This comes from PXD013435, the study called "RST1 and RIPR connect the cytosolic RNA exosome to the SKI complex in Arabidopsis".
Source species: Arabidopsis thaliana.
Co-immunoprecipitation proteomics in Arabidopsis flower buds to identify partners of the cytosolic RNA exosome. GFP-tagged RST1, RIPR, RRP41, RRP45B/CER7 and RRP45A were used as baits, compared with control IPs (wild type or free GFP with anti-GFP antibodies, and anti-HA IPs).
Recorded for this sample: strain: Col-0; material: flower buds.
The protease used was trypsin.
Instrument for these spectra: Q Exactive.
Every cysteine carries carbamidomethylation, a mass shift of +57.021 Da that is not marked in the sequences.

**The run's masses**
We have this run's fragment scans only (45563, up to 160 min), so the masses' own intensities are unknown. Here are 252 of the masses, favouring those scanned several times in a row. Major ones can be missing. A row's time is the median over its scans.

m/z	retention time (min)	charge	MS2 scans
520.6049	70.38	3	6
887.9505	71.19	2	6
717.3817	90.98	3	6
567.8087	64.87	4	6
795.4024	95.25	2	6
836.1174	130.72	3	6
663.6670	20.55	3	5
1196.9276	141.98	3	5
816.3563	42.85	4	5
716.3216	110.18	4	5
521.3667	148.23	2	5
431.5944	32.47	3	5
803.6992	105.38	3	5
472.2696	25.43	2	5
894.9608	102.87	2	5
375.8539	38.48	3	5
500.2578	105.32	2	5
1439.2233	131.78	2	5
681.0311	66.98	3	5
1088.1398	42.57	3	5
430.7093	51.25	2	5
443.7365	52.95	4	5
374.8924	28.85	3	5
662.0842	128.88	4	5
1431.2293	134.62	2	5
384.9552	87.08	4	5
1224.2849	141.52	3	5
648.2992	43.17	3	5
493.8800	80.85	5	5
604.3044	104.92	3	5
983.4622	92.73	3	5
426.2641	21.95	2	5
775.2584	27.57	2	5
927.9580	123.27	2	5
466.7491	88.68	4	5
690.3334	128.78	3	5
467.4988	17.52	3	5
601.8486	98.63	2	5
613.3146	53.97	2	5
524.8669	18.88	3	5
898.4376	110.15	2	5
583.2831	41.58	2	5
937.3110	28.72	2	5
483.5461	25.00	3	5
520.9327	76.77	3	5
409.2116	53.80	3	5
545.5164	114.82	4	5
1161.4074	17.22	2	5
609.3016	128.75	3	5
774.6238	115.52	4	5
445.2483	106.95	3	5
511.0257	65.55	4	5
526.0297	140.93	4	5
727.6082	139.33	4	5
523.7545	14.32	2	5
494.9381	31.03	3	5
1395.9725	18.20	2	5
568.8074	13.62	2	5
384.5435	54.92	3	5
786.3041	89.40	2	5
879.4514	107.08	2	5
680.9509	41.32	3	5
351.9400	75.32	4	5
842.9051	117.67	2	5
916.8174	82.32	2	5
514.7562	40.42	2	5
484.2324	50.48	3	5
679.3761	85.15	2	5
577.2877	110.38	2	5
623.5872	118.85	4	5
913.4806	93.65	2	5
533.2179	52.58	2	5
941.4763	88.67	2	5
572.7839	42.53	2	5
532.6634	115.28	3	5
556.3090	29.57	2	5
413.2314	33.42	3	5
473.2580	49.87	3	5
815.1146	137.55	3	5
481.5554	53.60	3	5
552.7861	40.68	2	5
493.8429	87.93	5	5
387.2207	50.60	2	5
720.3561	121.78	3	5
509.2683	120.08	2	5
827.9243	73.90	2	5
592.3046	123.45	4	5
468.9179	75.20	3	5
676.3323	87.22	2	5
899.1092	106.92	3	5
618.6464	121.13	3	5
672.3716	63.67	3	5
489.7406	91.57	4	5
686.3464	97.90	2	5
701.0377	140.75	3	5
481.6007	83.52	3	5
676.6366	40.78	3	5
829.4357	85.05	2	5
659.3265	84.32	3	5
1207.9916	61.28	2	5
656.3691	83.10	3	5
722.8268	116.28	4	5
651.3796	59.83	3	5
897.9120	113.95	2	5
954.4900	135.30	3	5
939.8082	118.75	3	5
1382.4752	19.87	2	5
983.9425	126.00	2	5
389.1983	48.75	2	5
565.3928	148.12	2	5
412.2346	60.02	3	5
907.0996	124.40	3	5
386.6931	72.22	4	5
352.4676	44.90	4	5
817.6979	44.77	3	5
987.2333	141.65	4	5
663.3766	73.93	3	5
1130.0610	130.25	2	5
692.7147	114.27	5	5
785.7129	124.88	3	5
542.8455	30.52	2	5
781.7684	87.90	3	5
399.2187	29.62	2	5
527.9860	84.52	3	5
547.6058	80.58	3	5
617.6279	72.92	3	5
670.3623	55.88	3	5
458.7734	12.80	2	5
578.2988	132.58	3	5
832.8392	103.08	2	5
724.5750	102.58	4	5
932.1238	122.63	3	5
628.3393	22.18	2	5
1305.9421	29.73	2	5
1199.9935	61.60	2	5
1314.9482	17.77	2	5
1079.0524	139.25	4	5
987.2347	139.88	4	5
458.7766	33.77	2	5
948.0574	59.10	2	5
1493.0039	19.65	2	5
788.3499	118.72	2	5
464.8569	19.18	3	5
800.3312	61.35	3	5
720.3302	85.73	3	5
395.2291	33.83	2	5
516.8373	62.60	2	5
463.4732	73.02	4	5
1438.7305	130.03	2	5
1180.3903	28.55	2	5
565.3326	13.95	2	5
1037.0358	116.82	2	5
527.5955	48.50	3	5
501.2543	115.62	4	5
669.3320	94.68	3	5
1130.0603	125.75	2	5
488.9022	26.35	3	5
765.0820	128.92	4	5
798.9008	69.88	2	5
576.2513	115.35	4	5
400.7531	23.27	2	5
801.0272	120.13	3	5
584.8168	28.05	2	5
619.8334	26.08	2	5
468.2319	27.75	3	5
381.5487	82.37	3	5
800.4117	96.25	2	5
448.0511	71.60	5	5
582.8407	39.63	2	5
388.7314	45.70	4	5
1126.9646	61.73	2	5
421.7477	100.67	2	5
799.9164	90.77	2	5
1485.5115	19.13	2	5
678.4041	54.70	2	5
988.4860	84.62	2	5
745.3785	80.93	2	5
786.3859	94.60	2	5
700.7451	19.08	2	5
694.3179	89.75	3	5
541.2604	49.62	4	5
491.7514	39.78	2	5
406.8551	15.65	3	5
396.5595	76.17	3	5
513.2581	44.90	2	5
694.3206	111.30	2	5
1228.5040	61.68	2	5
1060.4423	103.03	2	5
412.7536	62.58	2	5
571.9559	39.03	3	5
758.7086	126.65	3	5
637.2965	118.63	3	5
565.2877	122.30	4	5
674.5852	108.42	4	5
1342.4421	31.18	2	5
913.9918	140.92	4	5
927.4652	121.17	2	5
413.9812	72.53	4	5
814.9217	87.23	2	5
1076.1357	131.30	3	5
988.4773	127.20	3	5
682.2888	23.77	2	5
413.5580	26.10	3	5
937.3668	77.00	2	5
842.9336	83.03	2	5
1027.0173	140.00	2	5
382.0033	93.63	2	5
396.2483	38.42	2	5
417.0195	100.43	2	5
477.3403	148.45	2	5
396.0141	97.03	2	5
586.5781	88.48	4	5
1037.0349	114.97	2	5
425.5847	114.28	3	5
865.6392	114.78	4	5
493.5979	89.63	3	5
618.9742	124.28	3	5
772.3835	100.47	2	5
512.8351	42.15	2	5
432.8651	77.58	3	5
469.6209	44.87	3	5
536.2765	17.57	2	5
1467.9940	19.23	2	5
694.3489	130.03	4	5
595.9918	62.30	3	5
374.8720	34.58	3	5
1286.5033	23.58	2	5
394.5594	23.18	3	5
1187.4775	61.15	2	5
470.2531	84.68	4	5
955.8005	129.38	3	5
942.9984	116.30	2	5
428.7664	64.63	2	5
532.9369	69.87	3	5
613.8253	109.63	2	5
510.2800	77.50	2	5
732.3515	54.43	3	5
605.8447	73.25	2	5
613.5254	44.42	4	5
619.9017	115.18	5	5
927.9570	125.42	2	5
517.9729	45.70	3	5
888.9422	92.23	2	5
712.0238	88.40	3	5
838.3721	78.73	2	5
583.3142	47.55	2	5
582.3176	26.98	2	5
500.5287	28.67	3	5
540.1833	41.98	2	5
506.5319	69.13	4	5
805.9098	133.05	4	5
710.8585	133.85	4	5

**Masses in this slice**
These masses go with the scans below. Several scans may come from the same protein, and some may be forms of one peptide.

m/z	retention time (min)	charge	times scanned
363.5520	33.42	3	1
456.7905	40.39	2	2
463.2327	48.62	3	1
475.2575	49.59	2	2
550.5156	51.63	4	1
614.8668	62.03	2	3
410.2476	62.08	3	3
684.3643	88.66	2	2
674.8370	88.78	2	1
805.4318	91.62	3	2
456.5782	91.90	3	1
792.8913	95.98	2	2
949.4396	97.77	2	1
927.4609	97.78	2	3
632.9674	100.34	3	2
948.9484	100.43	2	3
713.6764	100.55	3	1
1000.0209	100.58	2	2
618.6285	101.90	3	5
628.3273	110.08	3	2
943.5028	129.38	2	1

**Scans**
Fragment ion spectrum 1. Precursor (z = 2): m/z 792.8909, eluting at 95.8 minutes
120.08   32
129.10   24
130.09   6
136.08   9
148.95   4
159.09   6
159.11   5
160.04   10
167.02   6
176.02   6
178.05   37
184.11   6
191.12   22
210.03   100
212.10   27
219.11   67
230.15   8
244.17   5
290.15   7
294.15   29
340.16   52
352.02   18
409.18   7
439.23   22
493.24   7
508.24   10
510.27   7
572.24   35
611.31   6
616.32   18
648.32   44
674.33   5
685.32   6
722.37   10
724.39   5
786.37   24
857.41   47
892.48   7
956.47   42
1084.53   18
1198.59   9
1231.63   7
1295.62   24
Annotated peaks:
y2+ +M[Oxidation]K	294.15
y3+ +D	409.18
y4+ +Y	572.24
y5+ +I	685.32
y6+ +T	786.37
y7+ +A	857.41
y8+ +V	956.47
y9+ +Q	1084.53
y10+ +N	1198.59
y11+ +P	1295.62
y11++	648.32
b2+ +FA	219.11
b3+ +A	290.15
y1-H2O+	129.10
y1-NH3+	130.09
y2-CH4SO+	230.15
y4-CH4SO+	508.24
y6-CH4SO+	722.37
y8-CH4SO+	892.48
y11-CH4SO+	1231.63
y11-CH4SO++	616.32
a2+	191.12
internal PN-CO	184.11
internal PN	212.10
internal PNQ	340.16
internal PNQV	439.23
internal PNQVA	510.27
immonium F	120.08
immonium Y	136.08
Proposed peptide: FAAPNQVATIYDM[Oxidation]K (confidence 99%)
Protein: Photosynthetic NDH subunit of lumenal location 1, chloroplastic (PNSL1, O80634)

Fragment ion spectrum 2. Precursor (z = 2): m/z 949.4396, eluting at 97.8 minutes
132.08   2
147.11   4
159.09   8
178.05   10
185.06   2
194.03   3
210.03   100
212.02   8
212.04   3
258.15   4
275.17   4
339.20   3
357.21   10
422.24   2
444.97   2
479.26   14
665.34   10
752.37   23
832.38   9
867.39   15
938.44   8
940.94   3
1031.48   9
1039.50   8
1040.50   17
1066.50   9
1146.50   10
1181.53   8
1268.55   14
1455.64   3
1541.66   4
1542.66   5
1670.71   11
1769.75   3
Annotated peaks:
y1+ +K	147.11
y2+ +Q	275.17
y3+ +F	422.24
y4+ +G	479.26
y5+ +W	665.34
y6+ +S	752.37
y7+ +N[Deamidated]	867.39
y8+ +A	938.44
y9+ +Q	1066.50
y10+ +D	1181.53
y11+ +S	1268.55
y13+ +SW	1541.66
y14+ +E	1670.71
y15+ +V	1769.75
b3+ +KVE	357.21
b7+	832.38
b9+ +QA	1031.48
b10+ +N[Deamidated]	1146.50
y2-NH3+	258.15
b3-H2O+	339.20
prec-NH3++	940.94
immonium W	159.09
y13+ 13C	1542.66
Proposed peptide: KVESWSDQAN[Deamidated]SWGFQK (confidence 99%)
Protein: MATH domain-containing protein (AXX17_At3g30800, A0A178VE46)

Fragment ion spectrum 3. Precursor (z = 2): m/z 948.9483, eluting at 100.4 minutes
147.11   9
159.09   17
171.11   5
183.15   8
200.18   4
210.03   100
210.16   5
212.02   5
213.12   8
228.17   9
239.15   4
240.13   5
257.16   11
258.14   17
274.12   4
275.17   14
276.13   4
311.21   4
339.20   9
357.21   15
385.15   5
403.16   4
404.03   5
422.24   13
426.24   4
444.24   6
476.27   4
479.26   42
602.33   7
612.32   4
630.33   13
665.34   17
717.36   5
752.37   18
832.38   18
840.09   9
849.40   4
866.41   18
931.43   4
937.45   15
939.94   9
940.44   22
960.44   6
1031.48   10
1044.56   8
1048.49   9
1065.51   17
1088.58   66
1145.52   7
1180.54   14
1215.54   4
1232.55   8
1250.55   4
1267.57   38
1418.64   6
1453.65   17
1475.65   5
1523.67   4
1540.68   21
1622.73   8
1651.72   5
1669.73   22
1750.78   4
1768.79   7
Compared with scan 2, the neutral mass is about 0.98 Da lighter. Recurring here: that scan's b7+, b9+, y1+, y2+, y3+, y4+, y5+ and y6+. Moved by the same mass: scan 2's b10+ to 1145.52, y7+ to 866.41, y8+ to 937.45, y9+ to 1065.51, y10+ to 1180.54.
Annotated peaks:
y1+ +K	147.11
y2+ +Q	275.17
y3+ +F	422.24
y4+ +G	479.26
y5+ +W	665.34
y6+ +S	752.37
y7+ +N	866.41
y8+ +A	937.45
y9+ +Q	1065.51
y10+ +D	1180.54
y11+ +S	1267.57
y12+ +W	1453.65
y13+ +S	1540.68
y14+ +E	1669.73
y15+ +V	1768.79
b2+ +KV	228.17
b3+ +E	357.21
b4+ +S	444.24
b5+ +W	630.33
b6+ +S	717.36
b7+ +D	832.38
b8+ +Q	960.44
b9+ +A	1031.48
b10+ +N	1145.52
b11+ +S	1232.55
b12+ +W	1418.64
b13+ +G	1475.65
b14+ +F	1622.73
b15+ +Q	1750.78
y2-H2O+	257.16
y2-NH3+	258.14
y7-NH3+	849.40
y9-NH3+	1048.49
y11-NH3+	1250.55
y14-H2O+	1651.72
b2-H2O+	210.16
b3-H2O+	339.20
b4-H2O+	426.24
b5-H2O+	612.32
b11-NH3+	1215.54
a2+	200.18
a5+	602.33
prec-H2O++	939.94
prec-NH3++	940.44
internal SW	274.12
internal FQ	276.13
internal ESW-H2O	385.15
internal ESW	403.16
immonium W	159.09
Proposed peptide: KVESWSDQANSWGFQK (confidence 99%)
Protein: MATH domain-containing protein (AXX17_At3g30800, A0A178VE46)

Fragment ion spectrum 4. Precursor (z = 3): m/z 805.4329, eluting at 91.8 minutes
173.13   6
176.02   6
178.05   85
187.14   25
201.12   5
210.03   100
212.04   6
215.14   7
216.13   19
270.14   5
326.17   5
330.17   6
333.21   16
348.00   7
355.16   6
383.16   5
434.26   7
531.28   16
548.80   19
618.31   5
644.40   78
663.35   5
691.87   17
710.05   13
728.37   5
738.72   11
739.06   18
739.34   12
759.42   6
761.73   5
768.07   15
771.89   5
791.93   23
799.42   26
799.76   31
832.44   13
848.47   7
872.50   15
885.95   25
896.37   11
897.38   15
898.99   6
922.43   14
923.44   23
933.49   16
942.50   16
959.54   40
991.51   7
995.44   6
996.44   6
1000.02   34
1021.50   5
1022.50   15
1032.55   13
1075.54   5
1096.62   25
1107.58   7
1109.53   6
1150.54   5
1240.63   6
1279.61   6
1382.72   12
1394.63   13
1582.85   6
Annotated peaks:
y3+ +SVK	333.21
y4+ +T	434.26
y6+ +PL	644.40
y7+ +D	759.42
y8+ +L	872.50
y9+ +S	959.54
y10++ +H	548.80
y12++ +TQ	663.35
y13+ +G	1382.72
y13++	691.87
y15+ +TV	1582.85
y15++	791.93
y16++ +I	848.47
y17++ +T	898.99
y18++ +S	942.50
y19++ +D	1000.02
y21++ +SK	1107.58
y21+++	738.72
b2+ +LS	201.12
b5+ +SKD	531.28
b6+ +S	618.31
b8+ +TI	832.44
b9+ +T	933.49
b10+ +V	1032.55
b14++	728.37
b15++ +S	771.89
b17++ +LD	885.95
y19-NH3++	991.51
b3-H2O+	270.14
a2+	173.13
prec-H2O+++	799.42
prec-NH3+++	799.76
internal TI-CO	187.14
internal TI	215.14
internal SK	216.13
internal LDP	326.17
y21+++ 13C	739.06
Proposed peptide: LSSKDSTITVGTQHSLDPLTSVK (confidence 99%)
Protein: Mitochondrial outer membrane protein porin 1 (VDAC1, Q9SRH5)

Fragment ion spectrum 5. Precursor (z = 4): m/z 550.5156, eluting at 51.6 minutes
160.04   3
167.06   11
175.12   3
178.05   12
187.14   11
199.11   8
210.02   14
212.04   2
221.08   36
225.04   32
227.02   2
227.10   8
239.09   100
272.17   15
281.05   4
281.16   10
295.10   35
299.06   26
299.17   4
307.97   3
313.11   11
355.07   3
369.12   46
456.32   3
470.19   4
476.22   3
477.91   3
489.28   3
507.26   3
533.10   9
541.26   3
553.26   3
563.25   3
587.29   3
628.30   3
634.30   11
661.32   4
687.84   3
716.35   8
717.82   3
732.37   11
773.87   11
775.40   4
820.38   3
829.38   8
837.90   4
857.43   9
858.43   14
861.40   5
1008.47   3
Annotated peaks:
y4+	489.28
y6+ +GD	661.32
y7+ +A	732.37
y8+ +E	861.40
y9+ +F	1008.47
y12++ +KTH	687.84
y13++ +G	716.35
y13+++	477.91
y14++ +N[Deamidated]	773.87
y15++ +Q	837.90
y17+++ +PE	634.30
b3+ +QGL	299.17
y5-NH3+	587.29
y15-NH3++	829.38
b3-H2O+	281.16
b5-H2O+	507.26
Proposed peptide: QGLPEQN[Deamidated]GKTHFEAGDDRAK (confidence 98%)
Protein: Photosystem I reaction center subunit V, chloroplastic (PSAG, Q9S7N7)

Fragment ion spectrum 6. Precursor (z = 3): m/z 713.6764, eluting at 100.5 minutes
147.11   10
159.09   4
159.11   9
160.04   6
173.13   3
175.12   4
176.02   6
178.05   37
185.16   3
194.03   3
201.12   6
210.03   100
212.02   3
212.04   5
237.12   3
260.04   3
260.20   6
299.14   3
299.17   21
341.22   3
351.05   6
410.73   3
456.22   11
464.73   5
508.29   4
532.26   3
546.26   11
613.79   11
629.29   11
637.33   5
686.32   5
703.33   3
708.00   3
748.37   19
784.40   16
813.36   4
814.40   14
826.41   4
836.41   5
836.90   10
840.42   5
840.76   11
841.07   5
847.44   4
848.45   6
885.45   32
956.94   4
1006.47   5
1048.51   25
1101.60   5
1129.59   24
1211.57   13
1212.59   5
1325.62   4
Annotated peaks:
y1+ +R	175.12
y4+ +YGL	508.29
y5+ +E	637.33
y6+ +F	784.40
y7+ +T	885.45
y8+ +Y	1048.51
y9+ +Y	1211.57
y10+ +N	1325.62
b5+	629.29
b6+ +G	686.32
b7+ +K	814.40
b8++ +N	464.73
b9++ +Y	546.26
b8-NH3++	456.22
prec-NH3+++	708.00
Proposed peptide: ERVEDGKNYYTFEYGLR (confidence 99%)
Protein: Photosynthetic NDH subunit of lumenal location 1, chloroplastic (PNSL1, O80634)

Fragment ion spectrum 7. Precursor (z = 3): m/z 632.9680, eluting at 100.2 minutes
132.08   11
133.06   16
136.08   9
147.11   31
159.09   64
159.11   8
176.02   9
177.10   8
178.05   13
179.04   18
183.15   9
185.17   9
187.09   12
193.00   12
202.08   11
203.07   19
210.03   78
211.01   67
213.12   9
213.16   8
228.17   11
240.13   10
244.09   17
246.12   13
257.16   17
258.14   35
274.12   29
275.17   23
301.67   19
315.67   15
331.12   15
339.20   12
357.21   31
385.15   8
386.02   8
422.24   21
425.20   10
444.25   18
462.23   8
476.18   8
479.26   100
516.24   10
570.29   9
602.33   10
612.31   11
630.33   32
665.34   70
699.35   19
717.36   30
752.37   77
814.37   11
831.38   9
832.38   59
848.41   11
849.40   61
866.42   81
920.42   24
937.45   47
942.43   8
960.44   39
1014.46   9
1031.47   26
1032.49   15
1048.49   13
Same neutral mass as scan 3, at another charge and at about the same time. Shared peaks include scan 3's y1+, y2+, y3+, y4+, y5+, y6+, y7+ and y8+.
Annotated peaks:
y1+ +K	147.11
y2+ +Q	275.17
y3+ +F	422.24
y4+ +G	479.26
y4++	240.13
y5+ +W	665.34
y6+ +S	752.37
y7+ +N	866.42
y8+ +A	937.45
b2+ +KV	228.17
b3+ +E	357.21
b4+ +S	444.25
b5+ +W	630.33
b5++	315.67
b6+ +S	717.36
b7+ +D	832.38
b8+ +Q	960.44
b9+ +A	1031.47
b9++	516.24
y2-H2O+	257.16
y2-NH3+	258.14
y4-NH3+	462.23
y7-H2O+	848.41
y8-NH3+	920.42
y9-NH3+	1048.49
b3-H2O+	339.20
b5-H2O+	612.31
b6-H2O+	699.35
b7-H2O+	814.37
b8-H2O+	942.43
b9-NH3+	1014.46
a5+	602.33
internal NS	202.08
internal SD	203.07
internal DQ	244.09
internal SW-CO	246.12
internal SW	274.12
internal SDQ	331.12
internal SWSD	476.18
immonium W	159.09
Proposed peptide: KVESWSDQANSWGFQK (confidence 99%)
Protein: MATH domain-containing protein (AXX17_At3g30800, A0A178VE46)

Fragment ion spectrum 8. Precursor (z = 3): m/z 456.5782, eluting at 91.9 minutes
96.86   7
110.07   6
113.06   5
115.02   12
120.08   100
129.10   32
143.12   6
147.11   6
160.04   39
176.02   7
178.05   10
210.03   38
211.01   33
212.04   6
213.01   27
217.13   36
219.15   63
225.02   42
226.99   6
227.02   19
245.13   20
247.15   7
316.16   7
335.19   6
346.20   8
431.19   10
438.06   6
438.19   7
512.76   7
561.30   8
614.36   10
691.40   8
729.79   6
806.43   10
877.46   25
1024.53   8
Annotated peaks:
y1+ +K	147.11
y3+ +TS	335.19
y6+ +LKD	691.40
y6++	346.20
y7+ +D	806.43
y8+ +A	877.46
y9+ +F	1024.53
y9++	512.76
y10++ +P	561.30
b2+ +FV	247.15
y1-H2O+	129.10
a2+	219.15
internal PFA	316.16
internal PFAD	431.19
immonium F	120.08
Proposed peptide: FVPFADLKDTSK (confidence 99%)
Protein: MATH domain-containing protein (AXX17_At3g30800, A0A178VE46)

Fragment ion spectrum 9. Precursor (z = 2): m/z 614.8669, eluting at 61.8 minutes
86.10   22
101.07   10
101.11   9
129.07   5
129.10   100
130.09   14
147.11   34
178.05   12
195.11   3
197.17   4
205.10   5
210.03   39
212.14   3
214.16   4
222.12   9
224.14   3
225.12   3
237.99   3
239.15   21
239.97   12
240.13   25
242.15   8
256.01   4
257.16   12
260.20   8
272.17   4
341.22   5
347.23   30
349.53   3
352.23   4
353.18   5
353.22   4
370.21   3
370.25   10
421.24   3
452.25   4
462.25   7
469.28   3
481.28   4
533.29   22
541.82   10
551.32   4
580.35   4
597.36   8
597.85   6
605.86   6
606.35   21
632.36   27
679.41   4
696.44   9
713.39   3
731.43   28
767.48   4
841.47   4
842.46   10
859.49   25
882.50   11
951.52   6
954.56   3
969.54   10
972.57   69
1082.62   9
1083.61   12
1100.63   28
Annotated peaks:
y1+ +K	147.11
y2+ +L	260.20
y3+ +S	347.23
y4+ +D	462.25
y5+ +A	533.29
y6+ +V	632.36
y7+ +V	731.43
y8+ +Q	859.49
y9+ +L	972.57
y10+ +Q	1100.63
b2+ +KQ	257.16
b3+ +L	370.25
b5+ +QV	597.36
b6+ +V	696.44
b7+ +A	767.48
b8+ +D	882.50
b9+ +S	969.54
b10+ +L	1082.62
b10++	541.82
y1-H2O+	129.10
y1-NH3+	130.09
y8-H2O+	841.47
y8-NH3+	842.46
y8-H2O++	421.24
y9-H2O+	954.56
y10-NH3+	1083.61
b2-H2O+	239.15
b2-NH3+	240.13
b3-H2O+	352.23
b3-NH3+	353.22
b4-NH3+	481.28
b5-NH3+	580.35
b6-NH3+	679.41
b9-H2O+	951.52
a1+	101.11
prec-H2O++	605.86
prec-NH3++	606.35
internal QL-CO	214.16
internal QL	242.15
internal LQV	341.22
internal QLQ	370.21
internal QLQV	469.28
immonium L/I	86.10
immonium Q	101.07
Proposed peptide: KQLQVVADSLK (confidence 99%)
Protein: Photosynthetic NDH subunit of lumenal location 1, chloroplastic (PNSL1, O80634)

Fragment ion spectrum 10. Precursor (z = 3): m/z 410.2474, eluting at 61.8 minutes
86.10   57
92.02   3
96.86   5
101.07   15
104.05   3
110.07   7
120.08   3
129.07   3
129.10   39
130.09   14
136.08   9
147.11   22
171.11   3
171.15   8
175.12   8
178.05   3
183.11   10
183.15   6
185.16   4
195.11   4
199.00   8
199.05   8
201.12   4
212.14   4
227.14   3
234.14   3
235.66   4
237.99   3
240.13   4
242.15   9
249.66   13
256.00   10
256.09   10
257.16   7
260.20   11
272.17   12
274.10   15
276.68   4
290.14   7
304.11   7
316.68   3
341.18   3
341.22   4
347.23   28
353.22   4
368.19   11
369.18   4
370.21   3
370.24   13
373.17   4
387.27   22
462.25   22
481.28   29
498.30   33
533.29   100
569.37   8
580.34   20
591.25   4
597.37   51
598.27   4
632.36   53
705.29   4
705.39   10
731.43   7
Same neutral mass as scan 9, at another charge and at about the same time. Shared peaks include that scan's b5+, y1+, y2+, y3+, y4+, y5+, y6+ and y7+.
Annotated peaks:
y1+ +K	147.11
y2+ +L	260.20
y3+ +S	347.23
y4+ +D	462.25
y5+ +A	533.29
y6+ +V	632.36
y6++	316.68
y7+ +V	731.43
b2+ +KQ	257.16
b3+ +L	370.24
b4+ +Q	498.30
b4++	249.66
b5+ +V	597.37
y1-H2O+	129.10
y1-NH3+	130.09
b2-NH3+	240.13
b2-H2O++	120.08
b3-NH3+	353.22
b4-NH3+	481.28
b5-NH3+	580.34
a5+	569.37
internal VA	171.11
internal SL-H2O	183.11
internal SL	201.12
internal QL	242.15
internal ADS-H2O	256.09
internal ADS	274.10
internal LQV	341.22
internal QLQ	370.21
internal VADS	373.17
immonium L/I	86.10
immonium Q	101.07
Proposed peptide: KQLQVVADSLK (confidence 99%)
Protein: Photosynthetic NDH subunit of lumenal location 1, chloroplastic (PNSL1, O80634)

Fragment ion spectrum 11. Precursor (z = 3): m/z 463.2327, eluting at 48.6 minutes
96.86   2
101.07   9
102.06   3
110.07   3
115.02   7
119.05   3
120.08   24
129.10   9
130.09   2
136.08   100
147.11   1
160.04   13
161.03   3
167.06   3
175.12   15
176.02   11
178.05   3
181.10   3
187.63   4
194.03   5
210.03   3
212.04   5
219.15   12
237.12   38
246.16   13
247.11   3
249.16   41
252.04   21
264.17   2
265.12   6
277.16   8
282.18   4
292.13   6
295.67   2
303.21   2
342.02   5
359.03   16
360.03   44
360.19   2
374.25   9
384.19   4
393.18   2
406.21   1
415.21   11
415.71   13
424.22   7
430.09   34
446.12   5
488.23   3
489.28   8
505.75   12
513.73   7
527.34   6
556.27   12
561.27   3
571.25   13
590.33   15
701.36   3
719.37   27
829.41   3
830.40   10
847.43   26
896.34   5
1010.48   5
Annotated peaks:
y1+ +R	175.12
y2+ +K	303.21
y3+ +A	374.25
y3++	187.63
y4+ +D	489.28
y5+ +T	590.33
y5++	295.67
y6+ +E	719.37
y6++	360.19
y7+ +Q	847.43
y7++	424.22
y8+ +Y	1010.48
y8++	505.75
y9++ +T	556.27
b2+ +YL	277.16
y6-H2O+	701.36
y7-H2O+	829.41
y7-NH3+	830.40
y7-H2O++	415.21
y7-NH3++	415.71
a2+	249.16
internal TY-CO	237.12
internal TY-H2O	247.11
internal TY	265.12
internal YQ	292.13
internal TYQ	393.18
immonium Q	101.07
immonium E	102.06
immonium Y	136.08
Proposed peptide: YLTYQETDAKR (confidence 99%)
Protein: MATH domain-containing protein (AXX17_At3g30800, A0A178VE46)

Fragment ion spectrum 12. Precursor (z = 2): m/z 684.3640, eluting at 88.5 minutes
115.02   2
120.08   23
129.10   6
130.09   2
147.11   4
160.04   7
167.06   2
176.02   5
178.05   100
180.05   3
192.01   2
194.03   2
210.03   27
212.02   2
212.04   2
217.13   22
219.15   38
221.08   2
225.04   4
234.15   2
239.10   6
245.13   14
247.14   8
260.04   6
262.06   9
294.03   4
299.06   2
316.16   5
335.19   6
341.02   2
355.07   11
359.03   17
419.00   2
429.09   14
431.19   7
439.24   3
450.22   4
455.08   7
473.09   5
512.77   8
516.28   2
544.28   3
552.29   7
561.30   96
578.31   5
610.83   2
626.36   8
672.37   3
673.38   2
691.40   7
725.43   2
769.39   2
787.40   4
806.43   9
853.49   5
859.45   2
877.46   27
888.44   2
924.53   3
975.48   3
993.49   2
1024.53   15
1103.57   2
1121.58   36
Same neutral mass as scan 8, in a different charge state, but 3 min earlier. Recurring here: that scan's y1+, y3+, y6+, y7+, y8+, y9+, y9++ and y10++.
Annotated peaks:
y1+ +K	147.11
y2+ +S	234.15
y3+ +T	335.19
y4+ +D	450.22
y5+ +K	578.31
y6+ +L	691.40
y7+ +D	806.43
y8+ +A	877.46
y8++	439.24
y9+ +F	1024.53
y9++	512.77
y10+ +P	1121.58
y10++	561.30
y11++ +V	610.83
b2+ +FV	247.14
y1-H2O+	129.10
y1-NH3+	130.09
y6-H2O+	673.38
y8-H2O+	859.45
y10-H2O+	1103.57
y10-H2O++	552.29
a2+	219.15
internal PF-CO	217.13
internal PF	245.13
internal PFA	316.16
internal PFAD	431.19
internal PFADL	544.28
internal PFADLK	672.37
immonium F	120.08
Proposed peptide: FVPFADLKDTSK (confidence 99%)
Protein: MATH domain-containing protein (AXX17_At3g30800, A0A178VE46)

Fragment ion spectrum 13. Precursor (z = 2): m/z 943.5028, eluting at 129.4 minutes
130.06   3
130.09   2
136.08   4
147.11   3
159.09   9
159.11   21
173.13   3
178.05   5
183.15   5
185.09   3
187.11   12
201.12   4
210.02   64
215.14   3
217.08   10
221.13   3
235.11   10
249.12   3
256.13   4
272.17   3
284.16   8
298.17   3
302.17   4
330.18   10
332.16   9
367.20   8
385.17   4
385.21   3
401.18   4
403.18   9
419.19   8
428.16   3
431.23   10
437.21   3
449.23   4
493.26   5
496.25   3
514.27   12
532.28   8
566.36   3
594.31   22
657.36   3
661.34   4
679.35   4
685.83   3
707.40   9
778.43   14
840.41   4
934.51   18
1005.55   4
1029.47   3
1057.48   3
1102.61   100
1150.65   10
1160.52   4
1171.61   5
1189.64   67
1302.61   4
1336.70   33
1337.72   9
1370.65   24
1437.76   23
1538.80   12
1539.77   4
Annotated peaks:
y1+ +K	147.11
y5+	493.26
y6+ +T	594.31
y7+ +I	707.40
y8+ +A	778.43
y10+ +GV	934.51
y11+ +A	1005.55
y12+ +P	1102.61
y13+ +S	1189.64
y14+ +F	1336.70
y15+ +T	1437.76
y16+ +T	1538.80
b2+ +FS	235.11
b4+ +IT	449.23
y1-NH3+	130.09
y13-H2O+	1171.61
b3-H2O+	330.18
b4-H2O+	431.23
b5-H2O+	532.28
b6-H2O+	679.35
internal SI-CO	173.13
internal SP	185.09
internal SI	201.12
internal IT	215.14
internal TF-CO	221.13
internal TF	249.12
internal SPA	256.13
internal SIT-H2O	284.16
internal SIT	302.17
internal FSP	332.16
Proposed peptide: FSITTFSPAGVAITSTGTK (confidence 99%)
Protein: Mitochondrial outer membrane protein porin 1 (VDAC1, Q9SRH5)

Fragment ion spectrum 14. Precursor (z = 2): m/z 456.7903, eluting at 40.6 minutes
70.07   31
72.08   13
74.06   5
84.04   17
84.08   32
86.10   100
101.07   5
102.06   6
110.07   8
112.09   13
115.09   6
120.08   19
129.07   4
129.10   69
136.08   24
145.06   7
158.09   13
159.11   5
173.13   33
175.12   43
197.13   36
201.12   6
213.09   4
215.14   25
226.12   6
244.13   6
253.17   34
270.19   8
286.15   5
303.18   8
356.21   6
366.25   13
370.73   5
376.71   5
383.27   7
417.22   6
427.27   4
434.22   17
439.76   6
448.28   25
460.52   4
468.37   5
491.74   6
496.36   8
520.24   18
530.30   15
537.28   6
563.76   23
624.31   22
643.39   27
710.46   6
Annotated peaks:
y1+ +R	175.12
y2+ +Q	303.18
y3+ +N	417.22
y4+ +I	530.30
y5+ +I	643.39
b2+ +LR	270.19
b3+ +I	383.27
b4+ +I	496.36
y1-NH3+	158.09
y2-NH3+	286.15
b2-NH3+	253.17
b3-NH3+	366.25
a4+	468.37
prec-NH3++	448.28
immonium Q-NH3	84.04
immonium L/I	86.10
immonium Q	101.07
immonium R-NH3	112.09
Proposed peptide: LRIINQR (confidence 99%)
Protein: MATH domain-containing protein (AXX17_At3g30800, A0A178VE46)

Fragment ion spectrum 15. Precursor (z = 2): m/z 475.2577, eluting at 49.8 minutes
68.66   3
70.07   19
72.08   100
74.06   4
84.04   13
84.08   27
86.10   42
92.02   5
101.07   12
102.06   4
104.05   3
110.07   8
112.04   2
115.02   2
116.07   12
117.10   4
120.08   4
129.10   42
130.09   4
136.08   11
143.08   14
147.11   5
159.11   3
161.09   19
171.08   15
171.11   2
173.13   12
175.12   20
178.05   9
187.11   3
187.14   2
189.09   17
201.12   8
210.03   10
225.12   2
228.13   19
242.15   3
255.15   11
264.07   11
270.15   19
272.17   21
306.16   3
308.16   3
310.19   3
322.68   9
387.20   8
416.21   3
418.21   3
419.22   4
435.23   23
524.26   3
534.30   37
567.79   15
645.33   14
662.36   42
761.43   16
Annotated peaks:
y1+ +R	175.12
y2+ +P	272.17
y3+ +Y	435.23
y4+ +V	534.30
y5+ +Q	662.36
y6+ +V	761.43
b2+ +ST	189.09
b4+ +VQ	416.21
y2-NH3+	255.15
y3-NH3+	418.21
y5-NH3+	645.33
b2-H2O+	171.08
b3-H2O+	270.15
a2+	161.09
internal TV-CO	173.13
internal TV	201.12
internal VQ	228.13
immonium P	70.07
immonium V	72.08
immonium T	74.06
immonium Q-NH3	84.04
immonium Q	101.07
immonium Y	136.08
Proposed peptide: STVQVYPR (confidence 99%)
Protein: At4g22010 (SKS4, O65449)

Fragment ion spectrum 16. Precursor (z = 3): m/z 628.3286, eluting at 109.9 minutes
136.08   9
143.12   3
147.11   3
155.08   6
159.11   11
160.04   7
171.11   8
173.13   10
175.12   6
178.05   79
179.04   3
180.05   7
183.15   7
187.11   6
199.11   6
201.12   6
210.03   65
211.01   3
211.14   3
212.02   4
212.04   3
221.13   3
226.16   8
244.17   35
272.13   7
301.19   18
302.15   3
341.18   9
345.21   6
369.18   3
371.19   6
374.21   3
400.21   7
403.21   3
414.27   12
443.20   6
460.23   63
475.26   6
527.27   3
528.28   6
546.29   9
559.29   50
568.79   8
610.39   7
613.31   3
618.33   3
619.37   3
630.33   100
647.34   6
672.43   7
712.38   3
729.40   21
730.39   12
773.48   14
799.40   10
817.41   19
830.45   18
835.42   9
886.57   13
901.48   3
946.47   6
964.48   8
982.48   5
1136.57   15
Annotated peaks:
y1+ +R	175.12
y3+ +NN	403.21
y4+ +G	460.23
y5+ +V	559.29
y6+ +A	630.33
y7+ +V	729.40
y8+ +T	830.45
y9+ +A	901.48
b2+ +TP	199.11
b4+ +IY	475.26
b5+ +A	546.29
b6+ +T	647.34
b8+ +TS	835.42
b9+ +F	982.48
y4-NH3+	443.20
y6-NH3+	613.31
y7-NH3+	712.38
b5-H2O+	528.28
b8-H2O+	817.41
b9-H2O+	964.48
b11-H2O+	1136.57
a2+	171.11
internal TV-CO	173.13
internal PI-CO	183.15
internal TV	201.12
internal PI	211.14
internal PIY	374.21
immonium Y	136.08
Proposed peptide: TPIYATTSFATVAVGNNR (confidence 99%)
Protein: Photosynthetic NDH subunit of lumenal location 1, chloroplastic (PNSL1, O80634)

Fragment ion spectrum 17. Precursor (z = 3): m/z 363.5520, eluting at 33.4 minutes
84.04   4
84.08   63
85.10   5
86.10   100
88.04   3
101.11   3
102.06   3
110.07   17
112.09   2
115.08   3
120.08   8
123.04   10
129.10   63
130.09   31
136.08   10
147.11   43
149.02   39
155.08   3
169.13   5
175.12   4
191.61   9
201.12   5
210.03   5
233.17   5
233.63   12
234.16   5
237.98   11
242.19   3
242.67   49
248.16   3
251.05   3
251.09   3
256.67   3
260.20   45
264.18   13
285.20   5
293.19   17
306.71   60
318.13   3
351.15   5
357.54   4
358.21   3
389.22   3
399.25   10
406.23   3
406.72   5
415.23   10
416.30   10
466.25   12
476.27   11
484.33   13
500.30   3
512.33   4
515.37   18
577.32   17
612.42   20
Annotated peaks:
y1+ +K	147.11
y2+ +L	260.20
y4+ +TD	476.27
y5+ +T	577.32
b2+ +RK	285.20
b3+ +N	399.25
b4+ +I	512.33
b4++	256.67
b7++ +TTD	415.23
y1-H2O+	129.10
y1-NH3+	130.09
y2-H2O+	242.19
b3-NH3++	191.61
b4-NH3++	248.16
b7-H2O++	406.23
b7-NH3++	406.72
internal TTD	318.13
immonium K-NH3	84.08
immonium L/I	86.10
immonium D	88.04
immonium K	101.11
immonium R-NH3	112.09
Proposed peptide: RKNITTDLK (confidence 99%)
Protein: Mitochondrial outer membrane protein porin 1 (VDAC1, Q9SRH5)

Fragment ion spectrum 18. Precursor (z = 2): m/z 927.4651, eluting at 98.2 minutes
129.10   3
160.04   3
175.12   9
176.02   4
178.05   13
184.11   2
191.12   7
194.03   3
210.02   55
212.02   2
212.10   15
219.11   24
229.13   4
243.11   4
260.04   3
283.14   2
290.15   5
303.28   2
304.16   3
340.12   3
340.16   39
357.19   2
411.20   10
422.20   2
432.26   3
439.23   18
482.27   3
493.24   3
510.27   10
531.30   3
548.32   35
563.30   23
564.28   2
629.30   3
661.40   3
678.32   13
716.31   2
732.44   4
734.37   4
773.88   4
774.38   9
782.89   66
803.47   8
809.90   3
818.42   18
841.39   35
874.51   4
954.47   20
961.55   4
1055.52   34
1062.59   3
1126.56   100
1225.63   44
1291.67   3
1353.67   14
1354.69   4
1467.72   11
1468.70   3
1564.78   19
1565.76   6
Compared with scan 1, this peptide measures about 269.15 Da heavier. The peaks in common include that scan's b2+ and b3+. Shifted by that mass: that scan's y2+ to 563.30 (y4+ here), y3+ to 678.32 (y5+ here), y4+ to 841.39 (y6+ here), y5+ to 954.47 (y7+ here), y6+ to 1055.52 (y8+ here).
Annotated peaks:
y1+ +R	175.12
y2+ +E	304.16
y3+ +K	432.26
y4+ +M	563.30
y5+ +D	678.32
y6+ +Y	841.39
y7+ +I	954.47
y8+ +T	1055.52
y9+ +A	1126.56
y10+ +V	1225.63
y11+ +Q	1353.67
y12+ +N	1467.72
y12++	734.37
y13+ +P	1564.78
y13++	782.89
y14++ +A	818.42
b2+ +FA	219.11
b3+ +A	290.15
b6+ +PNQ	629.30
y13-NH3++	774.38
y14-NH3++	809.90
a2+	191.12
internal PN-CO	184.11
internal PN	212.10
internal NQ	243.11
internal APN	283.14
internal PNQ	340.16
internal APNQ	411.20
internal PNQV	439.23
internal PNQVA	510.27
Proposed peptide: FAAPNQVATIYDMKER (confidence 99%)
Protein: Photosynthetic NDH subunit of lumenal location 1, chloroplastic (PNSL1, O80634)

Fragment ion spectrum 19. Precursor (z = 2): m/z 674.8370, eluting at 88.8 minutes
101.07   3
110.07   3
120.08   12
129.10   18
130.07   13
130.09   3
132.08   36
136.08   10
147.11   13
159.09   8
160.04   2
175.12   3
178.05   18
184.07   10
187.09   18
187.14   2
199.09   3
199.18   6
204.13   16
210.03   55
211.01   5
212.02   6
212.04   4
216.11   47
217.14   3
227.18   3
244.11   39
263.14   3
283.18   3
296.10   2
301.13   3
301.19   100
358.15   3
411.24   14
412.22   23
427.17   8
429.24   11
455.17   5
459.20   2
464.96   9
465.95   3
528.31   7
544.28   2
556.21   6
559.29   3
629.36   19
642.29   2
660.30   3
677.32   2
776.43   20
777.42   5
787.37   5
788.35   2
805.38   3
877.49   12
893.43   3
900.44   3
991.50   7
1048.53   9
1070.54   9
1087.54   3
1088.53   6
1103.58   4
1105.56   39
Annotated peaks:
y1+ +K	147.11
y2+ +G	204.13
y3+ +P	301.19
y4+ +Q	429.24
y5+ +V	528.31
y6+ +T	629.36
y7+ +F	776.43
y8+ +T	877.49
y9+ +N	991.50
y10+ +G	1048.53
y11+ +G	1105.56
b2+ +GW	244.11
b3+ +G	301.13
b4+ +G	358.15
y1-H2O+	129.10
y1-NH3+	130.09
y3-H2O+	283.18
y4-H2O+	411.24
y4-NH3+	412.22
y11-H2O+	1087.54
y11-NH3+	1088.53
y11-H2O++	544.28
b5-NH3+	455.17
b6-NH3+	556.21
a2+	216.11
immonium Q	101.07
immonium F	120.08
immonium W	159.09
Proposed peptide: GWGGNTFTVQPGK (confidence 99%)
Protein: At4g22010 (SKS4, O65449)

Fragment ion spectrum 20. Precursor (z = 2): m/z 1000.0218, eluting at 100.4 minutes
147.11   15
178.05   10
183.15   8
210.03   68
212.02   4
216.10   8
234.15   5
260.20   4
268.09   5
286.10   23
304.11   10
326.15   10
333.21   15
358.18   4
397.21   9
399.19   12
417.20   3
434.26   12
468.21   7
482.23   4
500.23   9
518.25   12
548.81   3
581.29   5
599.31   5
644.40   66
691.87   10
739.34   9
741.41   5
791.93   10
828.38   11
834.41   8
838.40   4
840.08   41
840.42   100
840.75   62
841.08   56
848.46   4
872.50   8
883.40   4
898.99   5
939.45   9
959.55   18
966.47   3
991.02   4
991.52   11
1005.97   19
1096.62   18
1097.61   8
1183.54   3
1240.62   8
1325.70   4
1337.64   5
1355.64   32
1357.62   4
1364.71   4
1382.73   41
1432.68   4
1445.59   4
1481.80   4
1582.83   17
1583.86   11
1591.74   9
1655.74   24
Relative to scan 4, this peptide measures about 415.25 Da lighter. The peaks in common include scan 4's y9+, y10++, y13+, y13++, y15+, y15++, y16++ and y17++. Shifted by that mass: that scan's b8+ to 417.20 (b4+ here), b9+ to 518.25 (b5+ here).
Annotated peaks:
y1+ +K	147.11
y3+ +SV	333.21
y4+ +T	434.26
y6+ +PL	644.40
y8+ +LD	872.50
y9+ +S	959.55
y10++ +H	548.81
y12+ +TQ	1325.70
y13+ +G	1382.73
y13++	691.87
y14+ +V	1481.80
y14++	741.41
y15+ +T	1582.83
y15++	791.93
y16++ +I	848.46
y17++ +T	898.99
b3+ +DST	304.11
b4+ +I	417.20
b5+ +T	518.25
b12+	1240.62
b13+ +D	1355.64
y13-H2O+	1364.71
b3-H2O+	286.10
b4-H2O+	399.19
b5-H2O+	500.23
b6-H2O+	599.31
b13-H2O+	1337.64
prec-H2O++	991.02
Proposed peptide: DSTITVGTQHSLDPLTSVK (confidence 99%)
Protein: Mitochondrial outer membrane protein porin 1 (VDAC1, Q9SRH5)

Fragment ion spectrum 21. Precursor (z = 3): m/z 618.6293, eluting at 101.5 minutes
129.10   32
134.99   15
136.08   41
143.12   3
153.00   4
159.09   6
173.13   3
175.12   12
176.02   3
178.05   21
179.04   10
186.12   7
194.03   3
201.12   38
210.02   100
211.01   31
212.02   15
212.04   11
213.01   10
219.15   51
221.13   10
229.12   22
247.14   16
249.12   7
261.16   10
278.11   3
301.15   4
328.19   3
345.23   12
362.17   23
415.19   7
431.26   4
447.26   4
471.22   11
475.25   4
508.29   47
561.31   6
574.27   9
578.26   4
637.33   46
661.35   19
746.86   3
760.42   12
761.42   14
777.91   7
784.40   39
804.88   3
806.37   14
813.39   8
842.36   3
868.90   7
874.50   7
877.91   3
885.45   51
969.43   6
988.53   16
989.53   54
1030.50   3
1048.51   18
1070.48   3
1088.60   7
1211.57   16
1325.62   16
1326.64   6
Relative to scan 6, the neutral mass is about 285.14 Da lighter. Recurring here: that scan's y1+, y4+, y5+, y6+, y7+, y8+, y9+ and y10+.
Annotated peaks:
y1+ +R	175.12
y3+ +GL	345.23
y4+ +Y	508.29
y5+ +E	637.33
y6+ +F	784.40
y7+ +T	885.45
y8+ +Y	1048.51
y9+ +Y	1211.57
y10+ +N	1325.62
y13++ +DGK	813.39
y14++ +E	877.91
b2+ +VE	229.12
b7+	806.37
b8+ +Y	969.43
b9+ +T	1070.48
y8-H2O+	1030.50
y12-H2O++	746.86
y13-NH3++	804.88
y14-H2O++	868.90
a2+	201.12
internal GK	186.12
internal TF-CO	221.13
internal TF	249.12
internal NY	278.11
internal DGK	301.15
internal DGKN	415.19
immonium Y	136.08
Proposed peptide: VEDGKNYYTFEYGLR (confidence 99%)
Protein: Photosynthetic NDH subunit of lumenal location 1, chloroplastic (PNSL1, O80634)

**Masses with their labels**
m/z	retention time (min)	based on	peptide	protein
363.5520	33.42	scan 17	RKNITTDLK	VDAC1
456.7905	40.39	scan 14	LRIINQR	MATH domain-containing protein (A0A178VE46)
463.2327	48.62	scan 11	YLTYQETDAKR	MATH domain-containing protein (A0A178VE46)
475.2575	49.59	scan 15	STVQVYPR	SKS4
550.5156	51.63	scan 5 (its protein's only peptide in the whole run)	QGLPEQN[Deamidated]GKTHFEAGDDRAK	PSAG (rests on one peptide)
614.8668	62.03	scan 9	KQLQVVADSLK	PNSL1
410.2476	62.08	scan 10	KQLQVVADSLK	PNSL1
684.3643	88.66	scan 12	FVPFADLKDTSK	MATH domain-containing protein (A0A178VE46)
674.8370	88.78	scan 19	GWGGNTFTVQPGK	SKS4
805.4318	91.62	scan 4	LSSKDSTITVGTQHSLDPLTSVK	VDAC1
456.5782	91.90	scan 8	FVPFADLKDTSK	MATH domain-containing protein (A0A178VE46)
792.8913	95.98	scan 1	FAAPNQVATIYDM[Oxidation]K	PNSL1
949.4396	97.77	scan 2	KVESWSDQAN[Deamidated]SWGFQK	MATH domain-containing protein (A0A178VE46)
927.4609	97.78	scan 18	FAAPNQVATIYDMKER	PNSL1
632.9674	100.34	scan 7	KVESWSDQANSWGFQK	MATH domain-containing protein (A0A178VE46)
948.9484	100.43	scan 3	KVESWSDQANSWGFQK	MATH domain-containing protein (A0A178VE46)
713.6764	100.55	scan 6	ERVEDGKNYYTFEYGLR	PNSL1
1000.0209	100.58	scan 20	DSTITVGTQHSLDPLTSVK	VDAC1
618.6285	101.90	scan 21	VEDGKNYYTFEYGLR	PNSL1
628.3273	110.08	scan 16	TPIYATTSFATVAVGNNR	PNSL1
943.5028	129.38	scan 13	FSITTFSPAGVAITSTGTK	VDAC1

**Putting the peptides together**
- Scans 1, 6, 9, 10, 16, 18 and 21: 6 peptides of Photosynthetic NDH subunit of lumenal location 1, chloroplastic (PNSL1, O80634). These scans cover residues 158-206 and 224-234 of its 238 residues.
- Scans 2, 3, 7, 8, 11, 12 and 14: 4 peptides of MATH domain-containing protein (AXX17_At3g30800, A0A178VE46). These scans cover residues 167-177, 304-310 and 318-345 of its 370 residues.
- Scans 4, 13, 17 and 20: 4 peptides of Mitochondrial outer membrane protein porin 1 (VDAC1, Q9SRH5). These scans cover residues 29-47, 62-70 and 206-228 of its 276 residues.
- Scans 15 and 19: 2 peptides of At4g22010 (SKS4, O65449). These scans cover residues 196-208 and 468-475 of its 541 residues.